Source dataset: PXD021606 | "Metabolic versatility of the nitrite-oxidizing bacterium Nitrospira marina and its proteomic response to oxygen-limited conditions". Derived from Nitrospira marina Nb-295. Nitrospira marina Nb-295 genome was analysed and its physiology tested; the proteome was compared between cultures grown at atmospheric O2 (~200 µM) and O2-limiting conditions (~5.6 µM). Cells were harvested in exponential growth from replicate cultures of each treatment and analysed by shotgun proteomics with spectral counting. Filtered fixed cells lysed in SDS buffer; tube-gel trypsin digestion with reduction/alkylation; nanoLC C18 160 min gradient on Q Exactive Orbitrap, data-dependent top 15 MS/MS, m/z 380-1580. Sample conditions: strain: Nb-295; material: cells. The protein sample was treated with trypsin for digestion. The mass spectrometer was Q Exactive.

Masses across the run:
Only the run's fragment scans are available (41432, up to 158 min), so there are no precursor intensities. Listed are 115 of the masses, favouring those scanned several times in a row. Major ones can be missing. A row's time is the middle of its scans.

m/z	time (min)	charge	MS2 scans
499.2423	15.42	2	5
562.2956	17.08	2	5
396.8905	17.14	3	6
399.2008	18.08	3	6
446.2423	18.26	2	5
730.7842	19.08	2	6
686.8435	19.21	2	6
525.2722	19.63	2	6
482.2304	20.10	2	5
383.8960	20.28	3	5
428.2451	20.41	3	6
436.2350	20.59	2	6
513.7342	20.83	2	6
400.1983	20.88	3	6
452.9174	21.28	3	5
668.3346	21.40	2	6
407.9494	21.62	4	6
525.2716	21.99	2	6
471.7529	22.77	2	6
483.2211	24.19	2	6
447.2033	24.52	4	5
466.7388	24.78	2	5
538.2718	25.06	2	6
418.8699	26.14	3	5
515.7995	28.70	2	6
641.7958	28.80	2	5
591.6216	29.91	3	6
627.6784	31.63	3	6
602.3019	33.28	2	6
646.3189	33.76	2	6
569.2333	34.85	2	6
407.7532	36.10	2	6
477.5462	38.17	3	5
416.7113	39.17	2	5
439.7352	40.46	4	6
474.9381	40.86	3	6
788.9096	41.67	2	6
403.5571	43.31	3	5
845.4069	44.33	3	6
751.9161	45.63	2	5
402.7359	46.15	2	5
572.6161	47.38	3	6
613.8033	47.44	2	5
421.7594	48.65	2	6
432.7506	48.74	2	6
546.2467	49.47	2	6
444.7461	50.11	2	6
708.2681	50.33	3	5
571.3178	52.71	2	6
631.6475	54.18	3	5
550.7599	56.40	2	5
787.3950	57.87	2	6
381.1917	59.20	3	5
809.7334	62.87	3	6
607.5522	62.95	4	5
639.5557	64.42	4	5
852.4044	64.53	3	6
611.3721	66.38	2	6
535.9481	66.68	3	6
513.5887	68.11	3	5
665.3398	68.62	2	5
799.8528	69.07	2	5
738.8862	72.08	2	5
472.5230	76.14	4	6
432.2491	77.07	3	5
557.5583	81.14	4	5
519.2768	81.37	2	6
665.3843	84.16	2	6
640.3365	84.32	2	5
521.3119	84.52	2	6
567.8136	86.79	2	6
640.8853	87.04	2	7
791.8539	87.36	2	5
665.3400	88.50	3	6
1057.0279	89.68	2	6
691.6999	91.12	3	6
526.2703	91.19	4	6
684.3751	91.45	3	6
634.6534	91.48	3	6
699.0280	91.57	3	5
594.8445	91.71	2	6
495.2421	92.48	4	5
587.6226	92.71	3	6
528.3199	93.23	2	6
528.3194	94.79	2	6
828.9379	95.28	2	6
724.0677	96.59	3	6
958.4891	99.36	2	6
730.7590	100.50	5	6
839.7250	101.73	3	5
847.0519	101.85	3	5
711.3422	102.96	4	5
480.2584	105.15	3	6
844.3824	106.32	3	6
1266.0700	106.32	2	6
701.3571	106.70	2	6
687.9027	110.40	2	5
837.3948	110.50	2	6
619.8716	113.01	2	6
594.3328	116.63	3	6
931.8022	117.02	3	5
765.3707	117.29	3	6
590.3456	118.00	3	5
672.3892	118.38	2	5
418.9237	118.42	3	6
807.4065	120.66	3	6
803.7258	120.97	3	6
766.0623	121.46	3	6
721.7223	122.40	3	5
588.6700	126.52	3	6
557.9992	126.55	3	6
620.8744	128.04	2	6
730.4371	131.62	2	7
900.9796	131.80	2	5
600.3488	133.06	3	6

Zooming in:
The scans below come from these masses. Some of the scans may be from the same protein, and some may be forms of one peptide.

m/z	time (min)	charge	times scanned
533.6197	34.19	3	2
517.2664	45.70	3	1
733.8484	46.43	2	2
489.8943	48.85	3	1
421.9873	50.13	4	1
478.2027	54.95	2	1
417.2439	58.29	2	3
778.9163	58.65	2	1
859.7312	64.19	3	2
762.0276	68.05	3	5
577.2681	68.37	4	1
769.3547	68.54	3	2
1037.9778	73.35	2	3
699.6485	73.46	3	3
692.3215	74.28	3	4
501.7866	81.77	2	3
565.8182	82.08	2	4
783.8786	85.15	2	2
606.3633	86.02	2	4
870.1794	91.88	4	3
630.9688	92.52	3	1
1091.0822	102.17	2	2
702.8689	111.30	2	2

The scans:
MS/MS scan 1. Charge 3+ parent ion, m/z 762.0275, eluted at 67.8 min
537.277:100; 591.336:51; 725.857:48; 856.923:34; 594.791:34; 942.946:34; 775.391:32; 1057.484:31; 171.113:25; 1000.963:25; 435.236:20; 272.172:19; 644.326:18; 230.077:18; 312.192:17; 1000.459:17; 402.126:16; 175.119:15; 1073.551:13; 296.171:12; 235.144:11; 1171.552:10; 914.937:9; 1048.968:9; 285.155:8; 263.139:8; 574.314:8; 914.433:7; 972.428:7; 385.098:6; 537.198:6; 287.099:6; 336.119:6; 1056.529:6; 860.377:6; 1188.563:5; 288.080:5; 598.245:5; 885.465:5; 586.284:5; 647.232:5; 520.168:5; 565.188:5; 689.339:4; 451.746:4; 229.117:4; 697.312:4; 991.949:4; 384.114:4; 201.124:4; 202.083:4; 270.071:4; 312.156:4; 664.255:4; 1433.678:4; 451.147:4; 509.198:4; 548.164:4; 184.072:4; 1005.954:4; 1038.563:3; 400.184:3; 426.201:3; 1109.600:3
Putative peptide: GINDGDYVYVDGNPVDRPYR (confidence 99%)
Ions assigned:
537.277	y9 2+
591.336	y4
725.857	y12 2+
856.923	y14 2+
594.791	y10 2+
942.946	y16 2+
775.391	y13 2+
1057.484	y18 2+
171.113	b2
1000.963	y17 2+ iso1
435.236	y3
644.326	y11 2+
230.077	int. ND
1000.459	y17 2+
402.126	int. NDGD
175.119	y1
1073.551	y9
296.171	y4 2+
235.144	int. YV-CO
1171.552	y10-NH3
914.937	y15 2+ iso1
1048.968	y18-NH3 2+
285.155	b3
263.139	int. YV
574.314	y4-NH3
914.433	y15 2+
287.099	int. NDG
336.119	int. GDY
1056.529	y9-NH3
288.080	int. DGD
885.465	y7-NH3
689.339	y5-NH3
451.746	y7 2+
991.949	y17-NH3 2+
202.083	int. ND-CO
312.156	int. PVD
1433.678	y12-NH3
451.147	int. DGDY
400.184	b4
426.201	int. YVY

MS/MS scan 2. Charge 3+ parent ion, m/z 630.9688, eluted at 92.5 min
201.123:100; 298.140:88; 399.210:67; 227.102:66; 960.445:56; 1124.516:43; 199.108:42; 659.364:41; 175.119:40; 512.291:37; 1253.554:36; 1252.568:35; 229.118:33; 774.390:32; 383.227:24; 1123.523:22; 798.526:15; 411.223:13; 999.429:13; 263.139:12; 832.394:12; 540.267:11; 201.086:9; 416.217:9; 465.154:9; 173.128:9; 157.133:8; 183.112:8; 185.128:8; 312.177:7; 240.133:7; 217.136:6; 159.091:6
Putative peptide: VEPEAIEYGEN(+0.98)FISHR (confidence 99%)
Ions assigned:
201.123	a2
298.140	int. PEA
399.210	y3
227.102	int. EP
960.445	y8
199.108	int. EP-CO
659.364	y5
175.119	y1
512.291	y4
1252.568	y10
229.118	b2
774.390	y6
1123.523	y9
411.223	int. PEAI
540.267	int. PEAIE
201.086	int. EA
157.133	int. AI-CO
185.128	int. AI
312.177	y2

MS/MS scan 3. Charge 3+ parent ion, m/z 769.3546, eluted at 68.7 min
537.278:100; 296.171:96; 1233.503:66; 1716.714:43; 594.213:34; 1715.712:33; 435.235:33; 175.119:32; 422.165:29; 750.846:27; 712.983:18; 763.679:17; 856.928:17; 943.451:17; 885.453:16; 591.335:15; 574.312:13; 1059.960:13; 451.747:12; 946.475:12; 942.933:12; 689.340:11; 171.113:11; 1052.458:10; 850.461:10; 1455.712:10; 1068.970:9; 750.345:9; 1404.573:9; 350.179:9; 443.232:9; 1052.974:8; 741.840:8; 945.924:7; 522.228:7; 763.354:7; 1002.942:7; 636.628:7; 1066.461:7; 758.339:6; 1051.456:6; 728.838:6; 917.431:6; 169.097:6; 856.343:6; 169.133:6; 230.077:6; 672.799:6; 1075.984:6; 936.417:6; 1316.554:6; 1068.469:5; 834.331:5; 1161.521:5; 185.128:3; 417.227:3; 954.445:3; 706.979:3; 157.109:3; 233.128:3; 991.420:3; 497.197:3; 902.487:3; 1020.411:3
Putative peptide: GINDGDYVYVDGNPVDRPYR plus a sodium ion in place of a proton (+21.982 Da), site not determined (confidence 40%); else anything else (confidence 60%)
Ions assigned:
537.278	y9 2+
296.171	y4 2+
1233.503	b11
1716.714	b16 iso1
594.213	b6
1715.712	b16
435.235	y3
175.119	y1
422.165	b4
763.679	p-NH3 3+
856.928	y14 2+
885.453	y7-NH3
591.335	y4
574.312	y4-NH3
1059.960	y18-NH3 2+
451.747	y7 2+
689.340	y5-NH3
171.113	b2
1068.970	y18 2+ iso1
750.345	y19 3+
1404.573	b13
443.232	y7-NH3 2+
763.354	p-H2O 3+
1002.942	y17-NH3 2+
1066.461	b19 2+
856.343	b8
936.417	b17 2+
1068.469	y18 2+
417.227	y3-H2O
157.109	y1-H2O
902.487	y7

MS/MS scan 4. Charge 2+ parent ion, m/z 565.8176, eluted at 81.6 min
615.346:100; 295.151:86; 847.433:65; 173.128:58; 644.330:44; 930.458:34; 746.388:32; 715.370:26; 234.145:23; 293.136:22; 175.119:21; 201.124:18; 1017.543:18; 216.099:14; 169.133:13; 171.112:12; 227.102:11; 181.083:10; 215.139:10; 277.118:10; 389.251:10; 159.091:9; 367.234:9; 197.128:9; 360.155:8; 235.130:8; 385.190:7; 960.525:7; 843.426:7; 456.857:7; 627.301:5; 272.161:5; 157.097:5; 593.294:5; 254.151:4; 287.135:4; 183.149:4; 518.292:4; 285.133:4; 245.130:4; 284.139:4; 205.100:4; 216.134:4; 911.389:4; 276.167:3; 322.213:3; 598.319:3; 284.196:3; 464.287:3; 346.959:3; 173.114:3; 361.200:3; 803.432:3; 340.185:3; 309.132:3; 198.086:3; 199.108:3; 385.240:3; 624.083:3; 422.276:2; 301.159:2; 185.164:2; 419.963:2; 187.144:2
Putative peptide: LGITMPEITR (confidence 99%)
Ions assigned:
615.346	y5
847.433	y7
746.388	y6
175.119	y1
1017.543	y9
171.112	b2
389.251	y3
367.234	b4-H2O
960.525	y8
272.161	int. GIT
254.151	int. GIT-H2O
518.292	y4
276.167	y2
598.319	y5-NH3
284.196	b3
340.185	int. PEI
385.240	b4

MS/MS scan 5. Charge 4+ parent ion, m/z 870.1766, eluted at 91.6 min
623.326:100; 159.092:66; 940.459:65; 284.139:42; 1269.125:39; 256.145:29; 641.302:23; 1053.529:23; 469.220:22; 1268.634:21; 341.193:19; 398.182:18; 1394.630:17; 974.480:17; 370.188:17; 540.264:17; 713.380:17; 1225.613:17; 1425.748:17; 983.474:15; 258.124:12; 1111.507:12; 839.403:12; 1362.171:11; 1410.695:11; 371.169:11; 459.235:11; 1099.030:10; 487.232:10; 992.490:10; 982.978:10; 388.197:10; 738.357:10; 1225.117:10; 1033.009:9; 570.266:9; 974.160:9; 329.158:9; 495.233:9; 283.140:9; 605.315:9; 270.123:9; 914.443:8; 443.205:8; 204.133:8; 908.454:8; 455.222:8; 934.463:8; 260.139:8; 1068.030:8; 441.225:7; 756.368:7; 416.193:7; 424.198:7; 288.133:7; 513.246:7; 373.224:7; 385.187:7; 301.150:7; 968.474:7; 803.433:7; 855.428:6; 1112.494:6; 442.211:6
Putative peptide: AGTWTATPWSGAGLAVHTGEDPFNITTDPNAHGK (confidence 30%); else AGTWTATPWSGAGIAVHTGEDPFNITTDPNAHGK (confidence 30%); else anything else (confidence 40%)
Ions assigned, assuming the first:
623.326	y6
159.092	imm W
940.459	y9
1053.529	y10
341.193	y3
398.182	b4-H2O
839.403	y8
1410.695	b15-H2O
371.169	int. PWS
388.197	a4
738.357	y7
570.266	b6-H2O
283.140	int. PNA
204.133	y2
416.193	b4
385.187	int. TPW

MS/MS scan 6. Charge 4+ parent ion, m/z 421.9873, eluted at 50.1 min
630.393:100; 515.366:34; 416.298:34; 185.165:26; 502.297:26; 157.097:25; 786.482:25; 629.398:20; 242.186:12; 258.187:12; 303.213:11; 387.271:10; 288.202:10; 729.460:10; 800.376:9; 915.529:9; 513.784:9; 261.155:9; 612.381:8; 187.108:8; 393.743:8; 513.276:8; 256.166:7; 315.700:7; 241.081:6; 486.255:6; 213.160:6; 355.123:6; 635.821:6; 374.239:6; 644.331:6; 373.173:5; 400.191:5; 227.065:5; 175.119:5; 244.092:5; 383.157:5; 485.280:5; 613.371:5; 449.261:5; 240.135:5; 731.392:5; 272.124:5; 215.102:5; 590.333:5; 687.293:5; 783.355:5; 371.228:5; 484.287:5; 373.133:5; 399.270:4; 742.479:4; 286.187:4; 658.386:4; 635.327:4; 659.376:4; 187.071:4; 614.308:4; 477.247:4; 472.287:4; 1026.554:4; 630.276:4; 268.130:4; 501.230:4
Putative peptide: GVLKEDQEGVDVLRK (confidence 99%)
Ions assigned:
630.393	y5
515.366	y4
416.298	y3
185.165	int. VL-CO
157.097	b2
786.482	y7
242.186	a3
258.187	y4 2+
303.213	y2
729.460	y6
915.529	y8
513.784	y9-NH3 2+
612.381	y5-H2O
187.108	int. VD-CO
393.743	y7 2+
315.700	y5 2+
486.255	int. LKED
213.160	int. VL
355.123	int. EDQ-H2O
635.821	y11-NH3 2+
644.331	y11 2+
373.173	int. KED
244.092	int. DQ
613.371	y5-NH3
449.261	y8-H2O 2+
272.124	int. GVD
215.102	int. VD
371.228	int. LKE
484.287	int. DVLR
373.133	int. EDQ
399.270	y3-NH3
286.187	y2-NH3
187.071	int. EG
1026.554	y9-NH3
501.230	int. KEDQ

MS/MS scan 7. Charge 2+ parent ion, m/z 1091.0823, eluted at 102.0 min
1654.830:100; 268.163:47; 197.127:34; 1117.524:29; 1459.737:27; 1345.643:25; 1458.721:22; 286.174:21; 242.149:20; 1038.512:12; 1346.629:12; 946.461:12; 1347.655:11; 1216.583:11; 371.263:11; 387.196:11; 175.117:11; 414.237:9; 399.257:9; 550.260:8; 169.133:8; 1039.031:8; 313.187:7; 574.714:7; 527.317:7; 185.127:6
Putative peptide: LTALQPVIEVGNPLGEYPDR (confidence 99%)
Ions assigned:
1654.830	y15
268.163	b3-H2O
197.127	b2-H2O
1117.524	y10
1459.737	y13 iso1
1345.643	y12
1458.721	y13
286.174	b3
242.149	int. LQ
946.461	y8
1216.583	y11
371.263	a4
387.196	y3
175.117	y1
399.257	b4
550.260	y4
313.187	int. ALQ
527.317	b5
185.127	int. AL

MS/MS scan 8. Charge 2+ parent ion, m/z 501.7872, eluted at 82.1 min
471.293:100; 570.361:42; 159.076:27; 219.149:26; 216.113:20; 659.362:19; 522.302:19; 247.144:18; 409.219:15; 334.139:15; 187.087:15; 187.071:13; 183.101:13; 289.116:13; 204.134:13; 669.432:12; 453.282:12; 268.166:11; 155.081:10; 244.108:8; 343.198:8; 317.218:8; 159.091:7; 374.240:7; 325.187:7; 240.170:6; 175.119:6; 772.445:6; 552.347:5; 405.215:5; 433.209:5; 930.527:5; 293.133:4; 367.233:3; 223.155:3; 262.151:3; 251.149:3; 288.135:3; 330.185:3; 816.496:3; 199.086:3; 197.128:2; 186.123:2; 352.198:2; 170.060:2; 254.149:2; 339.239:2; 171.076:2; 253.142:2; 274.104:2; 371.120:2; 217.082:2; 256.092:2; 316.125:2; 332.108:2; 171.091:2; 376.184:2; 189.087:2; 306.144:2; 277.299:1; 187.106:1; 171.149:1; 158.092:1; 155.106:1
Putative peptide: N(+0.98)AFVVPGIGK (confidence 98%)
Ions assigned:
471.293	y5
570.361	y6
159.076	a2
219.149	int. FV-CO
247.144	int. FV
334.139	b3
187.071	b2
204.134	y2
669.432	y7
268.166	int. PGI
155.081	int. PG
317.218	y3
374.240	y4
325.187	int. PGIG
405.215	a4
433.209	b4
367.233	int. VPGI
816.496	y8
197.128	int. VP
186.123	y2-H2O
254.149	int. VPG
316.125	b3-H2O
306.144	a3
187.106	y2-NH3

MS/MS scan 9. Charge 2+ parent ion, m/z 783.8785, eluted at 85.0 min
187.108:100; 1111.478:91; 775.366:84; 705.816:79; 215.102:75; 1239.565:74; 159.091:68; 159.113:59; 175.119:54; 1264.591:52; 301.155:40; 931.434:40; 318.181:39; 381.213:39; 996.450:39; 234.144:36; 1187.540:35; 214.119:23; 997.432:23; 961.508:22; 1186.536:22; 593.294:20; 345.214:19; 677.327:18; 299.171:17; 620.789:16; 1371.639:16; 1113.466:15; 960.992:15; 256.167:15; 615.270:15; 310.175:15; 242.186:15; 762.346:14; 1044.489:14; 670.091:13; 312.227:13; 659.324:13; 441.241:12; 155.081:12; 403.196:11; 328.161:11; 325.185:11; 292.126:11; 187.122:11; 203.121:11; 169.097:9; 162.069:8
Putative peptide: DVIADYKFPDFSK + a sodium ion in place of a proton (+21.982 Da) (site open) (confidence 90%)
Ions assigned:
187.108	a2
775.366	p-NH3 2+
215.102	b2
1239.565	y10
381.213	y3
234.144	y2
1186.536	b10
615.270	y5
310.175	b3-H2O
762.346	y6

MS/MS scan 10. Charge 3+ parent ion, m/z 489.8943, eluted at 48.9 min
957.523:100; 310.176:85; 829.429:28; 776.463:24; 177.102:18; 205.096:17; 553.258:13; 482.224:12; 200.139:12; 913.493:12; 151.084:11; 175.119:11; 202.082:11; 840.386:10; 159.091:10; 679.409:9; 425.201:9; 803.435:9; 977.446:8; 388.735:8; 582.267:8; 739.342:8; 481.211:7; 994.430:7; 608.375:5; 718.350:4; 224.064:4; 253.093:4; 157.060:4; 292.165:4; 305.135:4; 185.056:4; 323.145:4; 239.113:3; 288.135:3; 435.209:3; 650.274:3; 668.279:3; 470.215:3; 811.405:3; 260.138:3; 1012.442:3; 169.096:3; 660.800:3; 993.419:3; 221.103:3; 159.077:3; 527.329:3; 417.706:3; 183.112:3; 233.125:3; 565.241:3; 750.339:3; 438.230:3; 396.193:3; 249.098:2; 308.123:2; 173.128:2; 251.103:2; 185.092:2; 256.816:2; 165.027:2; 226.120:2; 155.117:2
Putative peptide: FGTGQHTWAGN(+0.98)YK (confidence 99%)
Ions assigned:
310.176	y2
177.102	a2
205.096	b2
553.258	y5
482.224	y4
840.386	y7
159.091	imm W
425.201	y3
977.446	y8
739.342	y6
292.165	y2-H2O
323.145	int. GQH
288.135	b3-H2O
660.800	y12 2+

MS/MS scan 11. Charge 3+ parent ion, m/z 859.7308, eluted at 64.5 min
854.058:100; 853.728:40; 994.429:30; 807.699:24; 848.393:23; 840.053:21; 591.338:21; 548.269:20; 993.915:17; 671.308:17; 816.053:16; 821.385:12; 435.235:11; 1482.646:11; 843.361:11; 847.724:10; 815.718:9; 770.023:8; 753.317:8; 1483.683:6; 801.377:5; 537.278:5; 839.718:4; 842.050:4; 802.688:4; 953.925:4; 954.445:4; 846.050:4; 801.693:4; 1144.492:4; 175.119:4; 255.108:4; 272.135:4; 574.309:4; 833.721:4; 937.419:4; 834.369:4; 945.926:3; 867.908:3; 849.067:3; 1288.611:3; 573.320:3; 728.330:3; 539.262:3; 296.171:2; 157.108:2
Putative peptide: DRGINDGDYVYVDGNPVDRPYR + a sodium ion in place of a proton (+21.982 Da) (site open) (confidence 40%); else anything else (confidence 60%)
Ions assigned:
854.058	p-NH3 3+
853.728	p-H2O 3+
591.338	y4
548.269	y9 2+
993.915	b18 2+
671.308	b6
821.385	y21 3+
435.235	y3
1482.646	b13
843.361	b8
953.925	y16 2+
175.119	y1
255.108	b2-NH3
272.135	b2
574.309	y4-NH3
867.908	y14 2+
728.330	b7
539.262	b5-NH3
296.171	y4 2+
157.108	y1-H2O

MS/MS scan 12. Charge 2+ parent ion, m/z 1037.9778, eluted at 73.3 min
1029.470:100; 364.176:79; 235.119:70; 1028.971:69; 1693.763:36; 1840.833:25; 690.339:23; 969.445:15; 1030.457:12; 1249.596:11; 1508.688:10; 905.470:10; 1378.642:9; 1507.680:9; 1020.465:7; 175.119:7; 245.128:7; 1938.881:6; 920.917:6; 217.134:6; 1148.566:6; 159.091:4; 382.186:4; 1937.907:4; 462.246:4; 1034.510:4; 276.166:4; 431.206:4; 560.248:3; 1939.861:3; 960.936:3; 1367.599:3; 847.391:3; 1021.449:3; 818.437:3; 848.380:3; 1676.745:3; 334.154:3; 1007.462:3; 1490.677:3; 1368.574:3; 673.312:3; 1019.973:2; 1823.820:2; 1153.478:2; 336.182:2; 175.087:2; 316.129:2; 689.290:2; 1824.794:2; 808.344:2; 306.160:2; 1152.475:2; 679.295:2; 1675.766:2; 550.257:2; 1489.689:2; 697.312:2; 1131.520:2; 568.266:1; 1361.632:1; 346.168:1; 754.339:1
Putative peptide: HPFWEETNESKPMWTR (confidence 99%)
Ions assigned:
1029.470	p-NH3 2+
364.176	b3-H2O
235.119	b2
1028.971	p-H2O 2+
1693.763	y13
1840.833	y14
690.339	y5
969.445	y15 2+
1249.596	y10
1508.688	y12 iso1
905.470	y7
1378.642	y11
1507.680	y12
175.119	y1
245.128	int. PF
920.917	y14 2+
217.134	int. PF-CO
1148.566	y9
159.091	imm W
382.186	b3
1937.907	y15
462.246	y3
1034.510	y8
276.166	y2
431.206	int. PFW
560.248	int. PFWE
960.936	y15-NH3 2+
1367.599	b11-H2O
847.391	y13 2+
818.437	y6
1676.745	y13-NH3
334.154	int. FW
1490.677	y12-NH3
1368.574	b11-NH3
673.312	y5-NH3
1823.820	y14-NH3
1153.478	b9-NH3
316.129	int. WE
689.290	int. PFWEE
808.344	b6-H2O
306.160	int. FW-CO
1152.475	b9-H2O
679.295	b5-H2O
1675.766	y13-H2O
550.257	b4-H2O
1489.689	y12-H2O
697.312	b5
1131.520	y9-NH3
568.266	b4
1361.632	y11-NH3
754.339	y12 2+

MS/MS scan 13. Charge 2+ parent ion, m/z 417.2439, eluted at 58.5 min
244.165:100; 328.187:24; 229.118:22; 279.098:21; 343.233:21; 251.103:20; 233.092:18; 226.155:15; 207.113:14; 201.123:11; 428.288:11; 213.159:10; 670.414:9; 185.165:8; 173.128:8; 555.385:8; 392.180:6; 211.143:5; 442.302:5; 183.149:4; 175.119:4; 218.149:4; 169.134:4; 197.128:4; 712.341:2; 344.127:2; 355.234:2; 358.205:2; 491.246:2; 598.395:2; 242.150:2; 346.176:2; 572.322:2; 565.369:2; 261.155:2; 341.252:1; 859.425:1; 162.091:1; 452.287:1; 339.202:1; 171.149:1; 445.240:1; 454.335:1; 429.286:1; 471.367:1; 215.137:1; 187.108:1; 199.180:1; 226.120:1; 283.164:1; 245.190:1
Putative peptide: YDLVVPK (confidence 98%)
Ions assigned:
244.165	y2
328.187	int. DLV
229.118	int. DL
279.098	b2
343.233	y3
251.103	a2
226.155	y2-H2O
201.123	int. DL-CO
213.159	int. LV
670.414	y6
185.165	int. LV-CO
555.385	y5
392.180	b3
442.302	y4
169.134	int. VP-CO
197.128	int. VP
491.246	b4

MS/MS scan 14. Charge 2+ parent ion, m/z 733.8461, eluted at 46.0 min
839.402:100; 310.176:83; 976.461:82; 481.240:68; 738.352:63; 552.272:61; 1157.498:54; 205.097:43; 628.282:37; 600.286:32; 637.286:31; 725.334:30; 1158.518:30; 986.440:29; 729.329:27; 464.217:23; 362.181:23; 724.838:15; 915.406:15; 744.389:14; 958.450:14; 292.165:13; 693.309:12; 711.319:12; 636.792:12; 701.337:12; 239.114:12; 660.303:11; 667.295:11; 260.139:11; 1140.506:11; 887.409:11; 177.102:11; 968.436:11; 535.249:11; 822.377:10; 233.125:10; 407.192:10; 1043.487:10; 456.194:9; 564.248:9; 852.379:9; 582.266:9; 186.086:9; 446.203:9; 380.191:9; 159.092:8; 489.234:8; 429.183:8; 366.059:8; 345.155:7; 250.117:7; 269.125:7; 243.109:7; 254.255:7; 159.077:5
Compared with scan 10, this peptide measures about 0.98 Da lighter. Recurring here: scan 10's b2 and y2. Shifted by that mass: that scan's y4 to 481.240, y5 to 552.272, y6 to 738.352, y7 to 839.402, y8 to 976.461.
Putative peptide: FGTGQHTWAGNYK (confidence 99%)
Ions assigned:
839.402	y7
310.176	y2
976.461	y8
481.240	y4
738.352	y6
552.272	y5
1157.498	b11
205.097	b2
628.282	b6
600.286	a6
725.334	p-NH3 2+
986.440	b9
729.329	b7
464.217	y4-NH3
724.838	p-H2O 2+
915.406	b8
958.450	y8-H2O
292.165	y2-H2O
711.319	b7-H2O
701.337	a7
239.114	int. HT
660.303	y12 2+
1140.506	b11-NH3
887.409	a8
177.102	a2
968.436	b9-H2O
535.249	y5-NH3
822.377	y7-NH3
407.192	y3-NH3
1043.487	b10
186.086	int. GQ
159.092	imm W
345.155	b4-H2O
243.109	int. AGN
159.077	int. GT

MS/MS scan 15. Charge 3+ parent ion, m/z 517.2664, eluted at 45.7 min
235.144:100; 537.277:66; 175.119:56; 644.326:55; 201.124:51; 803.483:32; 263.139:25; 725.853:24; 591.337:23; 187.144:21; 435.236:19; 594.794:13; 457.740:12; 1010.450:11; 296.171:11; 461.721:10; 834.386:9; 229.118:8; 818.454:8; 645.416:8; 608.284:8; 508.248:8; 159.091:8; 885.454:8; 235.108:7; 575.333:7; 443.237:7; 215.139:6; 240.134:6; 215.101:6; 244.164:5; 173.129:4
Against scan 1, this peptide measures about 734.28 Da lighter. The peaks in common include scan 1's y1, y3, y4, y4 2+, y9 2+, y10 2+, y11 2+ and y12 2+.
Putative peptide: VYVDGNPVDRPYR (confidence 99%)
Ions assigned:
235.144	a2
537.277	y9 2+
175.119	y1
644.326	y11 2+
263.139	b2
725.853	y12 2+
591.337	y4
435.236	y3
594.794	y10 2+
296.171	y4 2+
885.454	y7-NH3
443.237	y7-NH3 2+
215.101	int. VD

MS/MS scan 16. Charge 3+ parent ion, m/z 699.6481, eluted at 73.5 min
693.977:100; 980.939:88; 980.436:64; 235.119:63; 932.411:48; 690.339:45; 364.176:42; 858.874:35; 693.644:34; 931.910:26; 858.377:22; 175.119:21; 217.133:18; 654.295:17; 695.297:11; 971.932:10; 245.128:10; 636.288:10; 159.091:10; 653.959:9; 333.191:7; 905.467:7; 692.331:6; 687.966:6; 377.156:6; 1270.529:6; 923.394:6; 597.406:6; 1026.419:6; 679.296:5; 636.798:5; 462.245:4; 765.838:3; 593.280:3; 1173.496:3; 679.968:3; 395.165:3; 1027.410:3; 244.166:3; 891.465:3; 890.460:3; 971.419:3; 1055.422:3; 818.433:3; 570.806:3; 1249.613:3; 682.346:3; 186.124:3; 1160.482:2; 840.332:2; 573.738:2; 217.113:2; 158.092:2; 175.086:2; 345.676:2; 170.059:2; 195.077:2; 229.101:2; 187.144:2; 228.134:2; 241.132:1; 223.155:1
Against scan 12, the neutral mass is about 21.98 Da heavier. Shared peaks include that scan's b2, y1, y3, y5, y6 and y7. Moved by the same mass, divided by the ion's charge: scan 12's y13 2+ to 858.377, y14 2+ to 931.910, y15 2+ to 980.436.
Putative peptide: HPFWEETNESKPMWTR with a sodium ion in place of a proton (+21.982 Da); the site is not settled (confidence 90%)
Ions assigned:
693.977	p-NH3 3+
980.939	y15 2+ iso1
980.436	y15 2+
235.119	b2
932.411	y14 2+ iso1
690.339	y5
364.176	b3-H2O
858.874	y13 2+ iso1
693.644	p-H2O 3+
931.910	y14 2+
858.377	y13 2+
175.119	y1
217.133	int. PF-CO
654.295	y15 3+ iso1
695.297	b11-H2O 2+
971.932	y15-NH3 2+
245.128	int. PF
636.288	y10 2+
159.091	imm W
653.959	y15 3+
905.467	y7
923.394	y14-NH3 2+
679.296	b5-H2O
462.245	y3
593.280	y4
818.433	y6
158.092	y1-NH3
345.676	y5 2+
229.101	int. PM

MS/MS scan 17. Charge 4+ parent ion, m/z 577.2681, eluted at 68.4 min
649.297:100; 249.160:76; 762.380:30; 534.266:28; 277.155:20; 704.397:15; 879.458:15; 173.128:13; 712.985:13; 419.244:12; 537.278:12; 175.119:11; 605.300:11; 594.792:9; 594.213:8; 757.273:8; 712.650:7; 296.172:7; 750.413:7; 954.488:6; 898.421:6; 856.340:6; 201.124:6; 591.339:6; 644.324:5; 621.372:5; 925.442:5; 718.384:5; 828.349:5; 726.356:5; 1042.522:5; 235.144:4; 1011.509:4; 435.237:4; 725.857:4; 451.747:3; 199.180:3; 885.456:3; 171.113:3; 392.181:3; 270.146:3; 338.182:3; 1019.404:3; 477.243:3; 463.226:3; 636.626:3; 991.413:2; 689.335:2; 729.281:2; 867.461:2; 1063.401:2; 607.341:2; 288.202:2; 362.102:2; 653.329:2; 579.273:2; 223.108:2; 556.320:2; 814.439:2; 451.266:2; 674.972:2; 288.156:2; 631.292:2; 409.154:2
Relative to scan 1, the neutral mass is about 21.98 Da heavier. Shared peaks include scan 1's y3, y4, y4 2+, y7 2+, y9 2+, y10 2+, y11 2+ and y12 2+.
Putative peptide: GINDGDYVYVDGNPVDRPYR with a sodium ion in place of a proton (+21.982 Da); the site is not settled (confidence 90%)
Ions assigned:
712.985	y18 3+ iso1
537.278	y9 2+
175.119	y1
594.792	y10 2+
594.213	b6
757.273	b7
712.650	y18 3+
296.172	y4 2+
856.340	b8
591.339	y4
644.324	y11 2+
828.349	a8
726.356	y12 2+ iso1
435.237	y3
725.857	y12 2+
451.747	y7 2+
885.456	y7-NH3
171.113	b2
338.182	y2
1019.404	b9
991.413	a9
689.335	y5-NH3
729.281	a7

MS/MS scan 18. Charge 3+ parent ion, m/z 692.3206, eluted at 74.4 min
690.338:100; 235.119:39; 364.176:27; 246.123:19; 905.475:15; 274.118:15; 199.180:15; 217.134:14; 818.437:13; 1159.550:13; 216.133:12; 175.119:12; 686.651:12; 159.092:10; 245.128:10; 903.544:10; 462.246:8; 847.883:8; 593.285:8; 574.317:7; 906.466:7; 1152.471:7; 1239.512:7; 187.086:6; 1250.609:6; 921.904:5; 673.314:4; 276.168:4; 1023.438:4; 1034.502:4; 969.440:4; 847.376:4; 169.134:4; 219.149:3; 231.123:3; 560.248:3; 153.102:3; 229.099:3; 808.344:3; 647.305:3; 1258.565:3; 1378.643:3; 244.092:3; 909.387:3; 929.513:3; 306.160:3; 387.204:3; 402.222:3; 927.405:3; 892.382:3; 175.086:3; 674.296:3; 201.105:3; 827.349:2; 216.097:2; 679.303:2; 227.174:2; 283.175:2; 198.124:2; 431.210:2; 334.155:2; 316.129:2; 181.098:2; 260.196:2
The same neutral mass as scan 12, at another charge. Recurring here: that scan's y3, y5, y6, y7, y8, y11, y13 2+ and y15 2+.
Putative peptide: HPFWEETNESKPMWTR (confidence 99%)
Ions assigned:
690.338	y5
235.119	b2
364.176	b3-H2O
905.475	y7
217.134	int. PF-CO
818.437	y6
216.133	int. SK
175.119	y1
686.651	p-NH3 3+
159.092	imm W
245.128	int. PF
462.246	y3
593.285	y4
1152.471	b9-H2O
1239.512	b10-H2O
673.314	y5-NH3
276.168	y2
1023.438	b8-H2O
1034.502	y8
969.440	y15 2+
847.376	y13 2+
560.248	int. PFWE
229.099	int. PM
808.344	b6-H2O
1378.643	y11
244.092	int. NE
909.387	b7-H2O
306.160	int. FW-CO
927.405	b7
201.105	int. PM-CO
216.097	int. TN
679.303	b5-H2O
198.124	int. SK-H2O
431.210	int. PFW
334.155	int. FW
316.129	int. WE

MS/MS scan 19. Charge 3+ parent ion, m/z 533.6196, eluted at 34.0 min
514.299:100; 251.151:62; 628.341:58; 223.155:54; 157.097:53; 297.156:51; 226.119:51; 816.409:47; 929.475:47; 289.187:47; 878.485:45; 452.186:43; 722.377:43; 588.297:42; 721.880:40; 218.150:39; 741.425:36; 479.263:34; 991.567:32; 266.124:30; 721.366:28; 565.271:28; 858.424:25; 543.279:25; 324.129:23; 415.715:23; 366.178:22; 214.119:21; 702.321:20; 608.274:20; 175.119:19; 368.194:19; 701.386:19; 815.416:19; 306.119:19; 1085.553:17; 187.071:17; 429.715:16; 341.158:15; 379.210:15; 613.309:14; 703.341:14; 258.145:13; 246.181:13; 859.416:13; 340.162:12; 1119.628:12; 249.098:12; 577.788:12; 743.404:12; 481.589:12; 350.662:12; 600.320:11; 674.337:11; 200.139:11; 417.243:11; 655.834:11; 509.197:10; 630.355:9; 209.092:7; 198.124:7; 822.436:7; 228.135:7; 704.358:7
Putative peptide: GVGEHQLHINPQAAK (confidence 50%); else GVGEHQIHINPQAAK (confidence 50%)
Ions assigned, assuming the first:
514.299	y5
628.341	y6
157.097	b2
297.156	int. PQA
289.187	y3
878.485	y8
452.186	int. GEHQ
722.377	y13 2+ iso1
721.880	y13 2+
218.150	y2
741.425	y7
991.567	y9
721.366	b7
858.424	b8
543.279	b10 2+
324.129	int. GEH
214.119	b3
608.274	b6
368.194	int. PQAA
306.119	int. GEH-H2O
1085.553	b10
429.715	b8 2+
379.210	int. HQL
340.162	int. NPQ
1119.628	y10
481.589	y13 3+
200.139	y2-H2O
417.243	y4
655.834	b12 2+

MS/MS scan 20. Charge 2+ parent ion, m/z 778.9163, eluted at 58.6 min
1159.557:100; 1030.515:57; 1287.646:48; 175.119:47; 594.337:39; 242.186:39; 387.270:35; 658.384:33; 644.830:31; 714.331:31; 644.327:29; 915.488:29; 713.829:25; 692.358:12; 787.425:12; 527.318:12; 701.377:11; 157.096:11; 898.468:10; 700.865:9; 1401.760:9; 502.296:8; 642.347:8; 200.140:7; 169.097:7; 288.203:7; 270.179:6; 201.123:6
Compared with scan 6, this peptide measures about 128.10 Da lighter. The peaks in common include that scan's b2. Shifted by that mass: that scan's y3 to 288.203 (y2 here), y4 to 387.270 (y3 here), y5 to 502.296 (y4 here), y7 to 658.384 (y6 here), y8 to 787.425 (y7 here).
Putative peptide: GVLKEDQEGVDVLR (confidence 99%)
Ions assigned:
1159.557	y10
1030.515	y9
1287.646	y11
175.119	y1
242.186	a3
387.270	y3
658.384	y6
644.830	y11 2+ iso1
644.327	y11 2+
915.488	y8
692.358	y12-NH3 2+
787.425	y7
527.318	b5
157.096	b2
898.468	y8-NH3
700.865	y12 2+
502.296	y4
642.347	b6
288.203	y2
270.179	b3

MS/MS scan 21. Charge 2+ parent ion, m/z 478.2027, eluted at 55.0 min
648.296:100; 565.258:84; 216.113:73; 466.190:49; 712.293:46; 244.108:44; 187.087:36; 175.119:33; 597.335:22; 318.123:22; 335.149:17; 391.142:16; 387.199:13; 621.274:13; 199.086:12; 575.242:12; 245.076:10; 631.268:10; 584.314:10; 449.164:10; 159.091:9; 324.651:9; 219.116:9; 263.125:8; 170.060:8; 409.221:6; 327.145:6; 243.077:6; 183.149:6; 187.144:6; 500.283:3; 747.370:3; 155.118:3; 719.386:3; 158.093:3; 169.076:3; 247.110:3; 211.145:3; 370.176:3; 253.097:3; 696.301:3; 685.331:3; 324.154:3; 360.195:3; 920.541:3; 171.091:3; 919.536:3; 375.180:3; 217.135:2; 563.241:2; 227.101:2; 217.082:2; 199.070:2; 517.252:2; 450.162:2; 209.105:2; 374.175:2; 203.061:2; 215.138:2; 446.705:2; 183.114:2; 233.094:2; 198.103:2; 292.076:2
Putative peptide: GWM(+15.99)VMC(+57.02)R (confidence 95%)
Ions assigned:
648.296	y5-CH4SO
565.258	y4
216.113	a2
466.190	y3
712.293	y5
244.108	b2
175.119	y1
318.123	y2-NH3
335.149	y2
391.142	b3
449.164	y3-NH3
159.091	imm W
219.116	int. M(+15.99)V-CO
327.145	b3-CH4SO
158.093	y1-NH3
247.110	int. M(+15.99)V
292.076	int. MC(+57.02)

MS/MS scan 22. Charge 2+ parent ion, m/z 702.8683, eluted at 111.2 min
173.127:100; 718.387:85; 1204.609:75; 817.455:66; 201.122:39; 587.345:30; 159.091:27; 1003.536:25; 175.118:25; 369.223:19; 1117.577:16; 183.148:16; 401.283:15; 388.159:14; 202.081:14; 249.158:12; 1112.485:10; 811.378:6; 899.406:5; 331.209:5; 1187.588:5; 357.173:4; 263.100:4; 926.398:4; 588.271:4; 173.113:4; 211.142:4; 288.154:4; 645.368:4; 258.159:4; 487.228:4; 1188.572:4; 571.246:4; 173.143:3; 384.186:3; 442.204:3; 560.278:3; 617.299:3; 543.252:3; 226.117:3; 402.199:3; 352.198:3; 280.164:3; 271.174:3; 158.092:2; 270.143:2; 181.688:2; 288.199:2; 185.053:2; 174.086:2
Putative peptide: TVSNWVMGELLR (confidence 99%)
Ions assigned:
173.127	a2
718.387	y6
1204.609	y10
817.455	y7
201.122	b2
587.345	y5
159.091	imm W
1003.536	y8
175.118	y1
1117.577	y9
401.283	y3
388.159	int. SNW
202.081	int. SN
1187.588	y10-NH3
588.271	b5
288.154	b3
487.228	int. VSNW
571.246	b5-NH3
384.186	b4-H2O
560.278	a5
402.199	b4
271.174	y2-NH3
158.092	y1-NH3
270.143	b3-H2O
288.199	y2
174.086	int. SN-CO

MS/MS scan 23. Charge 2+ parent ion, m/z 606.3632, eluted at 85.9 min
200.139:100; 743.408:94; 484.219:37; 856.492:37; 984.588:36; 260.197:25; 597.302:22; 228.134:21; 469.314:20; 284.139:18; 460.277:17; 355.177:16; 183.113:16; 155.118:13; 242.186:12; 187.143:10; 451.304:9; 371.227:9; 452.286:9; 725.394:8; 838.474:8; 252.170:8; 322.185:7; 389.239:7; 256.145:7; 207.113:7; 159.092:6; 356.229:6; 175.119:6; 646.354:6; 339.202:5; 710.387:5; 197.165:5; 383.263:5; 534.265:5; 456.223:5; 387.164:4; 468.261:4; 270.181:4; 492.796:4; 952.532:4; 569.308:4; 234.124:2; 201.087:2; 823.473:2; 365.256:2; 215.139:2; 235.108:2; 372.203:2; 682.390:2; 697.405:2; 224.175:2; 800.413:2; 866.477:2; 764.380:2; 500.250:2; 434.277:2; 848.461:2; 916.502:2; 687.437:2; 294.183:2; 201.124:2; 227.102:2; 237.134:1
Putative peptide: NIKLPWAEIK (confidence 99%)
Ions assigned:
200.139	a2
743.408	y6
484.219	int. PWAE
856.492	y7
984.588	y8
260.197	y2
597.302	int. PWAEI
228.134	b2
469.314	b4
284.139	int. PW
460.277	y4
355.177	int. PWA
242.186	y2-H2O
451.304	b4-H2O
371.227	y3-H2O
452.286	b4-NH3
725.394	y6-H2O
838.474	y7-H2O
389.239	y3
256.145	int. PW-CO
159.092	imm W
356.229	b3
646.354	y5
339.202	b3-NH3
387.164	int. WAE
468.261	int. LPWA
492.796	y8 2+
952.532	b8
201.087	int. AE
500.250	int. WAEI

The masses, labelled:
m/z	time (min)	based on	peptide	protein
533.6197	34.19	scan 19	GVGEHQLHINPQAAK (I or L uncertain)	Putative Nitrite oxidoreductase, alpha subunit (A0A0K2GIY8)
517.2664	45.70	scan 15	VYVDGNPVDRPYR	Putative Nitrite oxidoreductase, alpha subunit (A0A0K2GIY8)
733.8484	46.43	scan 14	FGTGQHTWAGNYK	Putative Nitrite oxidoreductase, alpha subunit (A0A0K2GIY8)
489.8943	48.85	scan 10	FGTGQHTWAGN(+0.98)YK	Putative Nitrite oxidoreductase, alpha subunit (A0A0K2GIY8)
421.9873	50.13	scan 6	GVLKEDQEGVDVLRK	Uncharacterized protein (A0ABN7LDM9)
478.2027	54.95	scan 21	GWM(+15.99)VMC(+57.02)R	Nitrate oxidoreductase subunit alpha (A0ABM8RCL4)
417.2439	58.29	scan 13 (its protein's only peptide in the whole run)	YDLVVPK	Putative Transcriptional regulator ModE (A0A0K2GAI8) (rests on one peptide)
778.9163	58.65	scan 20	GVLKEDQEGVDVLR	Uncharacterized protein (A0ABN7LDM9)
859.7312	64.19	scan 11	DRGINDGDYVYVDGNPVDRPYR with a sodium ion in place of a proton (+21.982 Da); the site is not settled (only a guess)	Putative Nitrite oxidoreductase, alpha subunit (A0A0K2GIY8), if the peptide is right
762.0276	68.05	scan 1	GINDGDYVYVDGNPVDRPYR	Putative Nitrite oxidoreductase, alpha subunit (A0A0K2GIY8)
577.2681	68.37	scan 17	GINDGDYVYVDGNPVDRPYR with a sodium ion in place of a proton (+21.982 Da) (unlocalised)	Putative Nitrite oxidoreductase, alpha subunit (A0A0K2GIY8)
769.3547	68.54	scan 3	GINDGDYVYVDGNPVDRPYR with a sodium ion in place of a proton (+21.982 Da) (unlocalised) (only a guess)	Putative Nitrite oxidoreductase, alpha subunit (A0A0K2GIY8), if the peptide is right
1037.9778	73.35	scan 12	HPFWEETNESKPMWTR	Putative Nitrite oxidoreductase, alpha subunit (A0A0K2GIY8)
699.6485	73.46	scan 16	HPFWEETNESKPMWTR with a sodium ion in place of a proton (+21.982 Da) (unlocalised)	Putative Nitrite oxidoreductase, alpha subunit (A0A0K2GIY8)
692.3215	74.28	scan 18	HPFWEETNESKPMWTR	Putative Nitrite oxidoreductase, alpha subunit (A0A0K2GIY8)
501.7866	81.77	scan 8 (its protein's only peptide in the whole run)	N(+0.98)AFVVPGIGK	Viral histone-like protein (A0ABM8QVZ9) (rests on one peptide)
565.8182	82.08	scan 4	LGITMPEITR	ppdK
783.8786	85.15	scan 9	DVIADYKFPDFSK + a sodium ion in place of a proton (+21.982 Da) (site open)	a variant or close relative of Putative Nitrite oxidoreductase, alpha subunit (A0A0K2GIY8)
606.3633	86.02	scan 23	NIKLPWAEIK	a variant or close relative of Putative Nitrite oxidoreductase, alpha subunit (A0A0K2GIY8)
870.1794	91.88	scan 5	AGTWTATPWSGAGLAVHTGEDPFNITTDPNAHGK (only a guess)	Putative Nitrite oxidoreductase, alpha subunit (A0A0K2GIY8), if the peptide is right
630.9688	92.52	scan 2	VEPEAIEYGEN(+0.98)FISHR	Nitrate oxidoreductase subunit alpha (A0ABM8RCL4)
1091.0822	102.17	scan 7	LTALQPVIEVGNPLGEYPDR	a variant or close relative of Putative Nitrite oxidoreductase, alpha subunit (A0A0K2GIY8)
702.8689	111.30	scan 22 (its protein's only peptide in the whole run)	TVSNWVMGELLR	gatB (rests on one peptide)

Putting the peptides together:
- Scans 1, 7, 9, 10, 12, 14, 15, 16, 17, 18, 19 and 23: 8 peptides of Putative Nitrite oxidoreductase, alpha subunit (NITMOv2_4534, A0A0K2GIY8, Nitrospira moscoviensis) or of its close relatives. Scans 3, 5 and 11 may belong here too.
- Scans 2 and 21: 2 peptides of Nitrate oxidoreductase subunit alpha (NSPZN2_180002, A0ABM8RCL4, Nitrospira defluvii). These scans cover residues 795-801 and 830-845 of its 1146 residues.
- Scans 6 and 20: 2 peptides of Uncharacterized protein (NSPZN2_160060, A0ABN7LDM9, Nitrospira defluvii). These scans cover residues 102-116 of its 343 residues.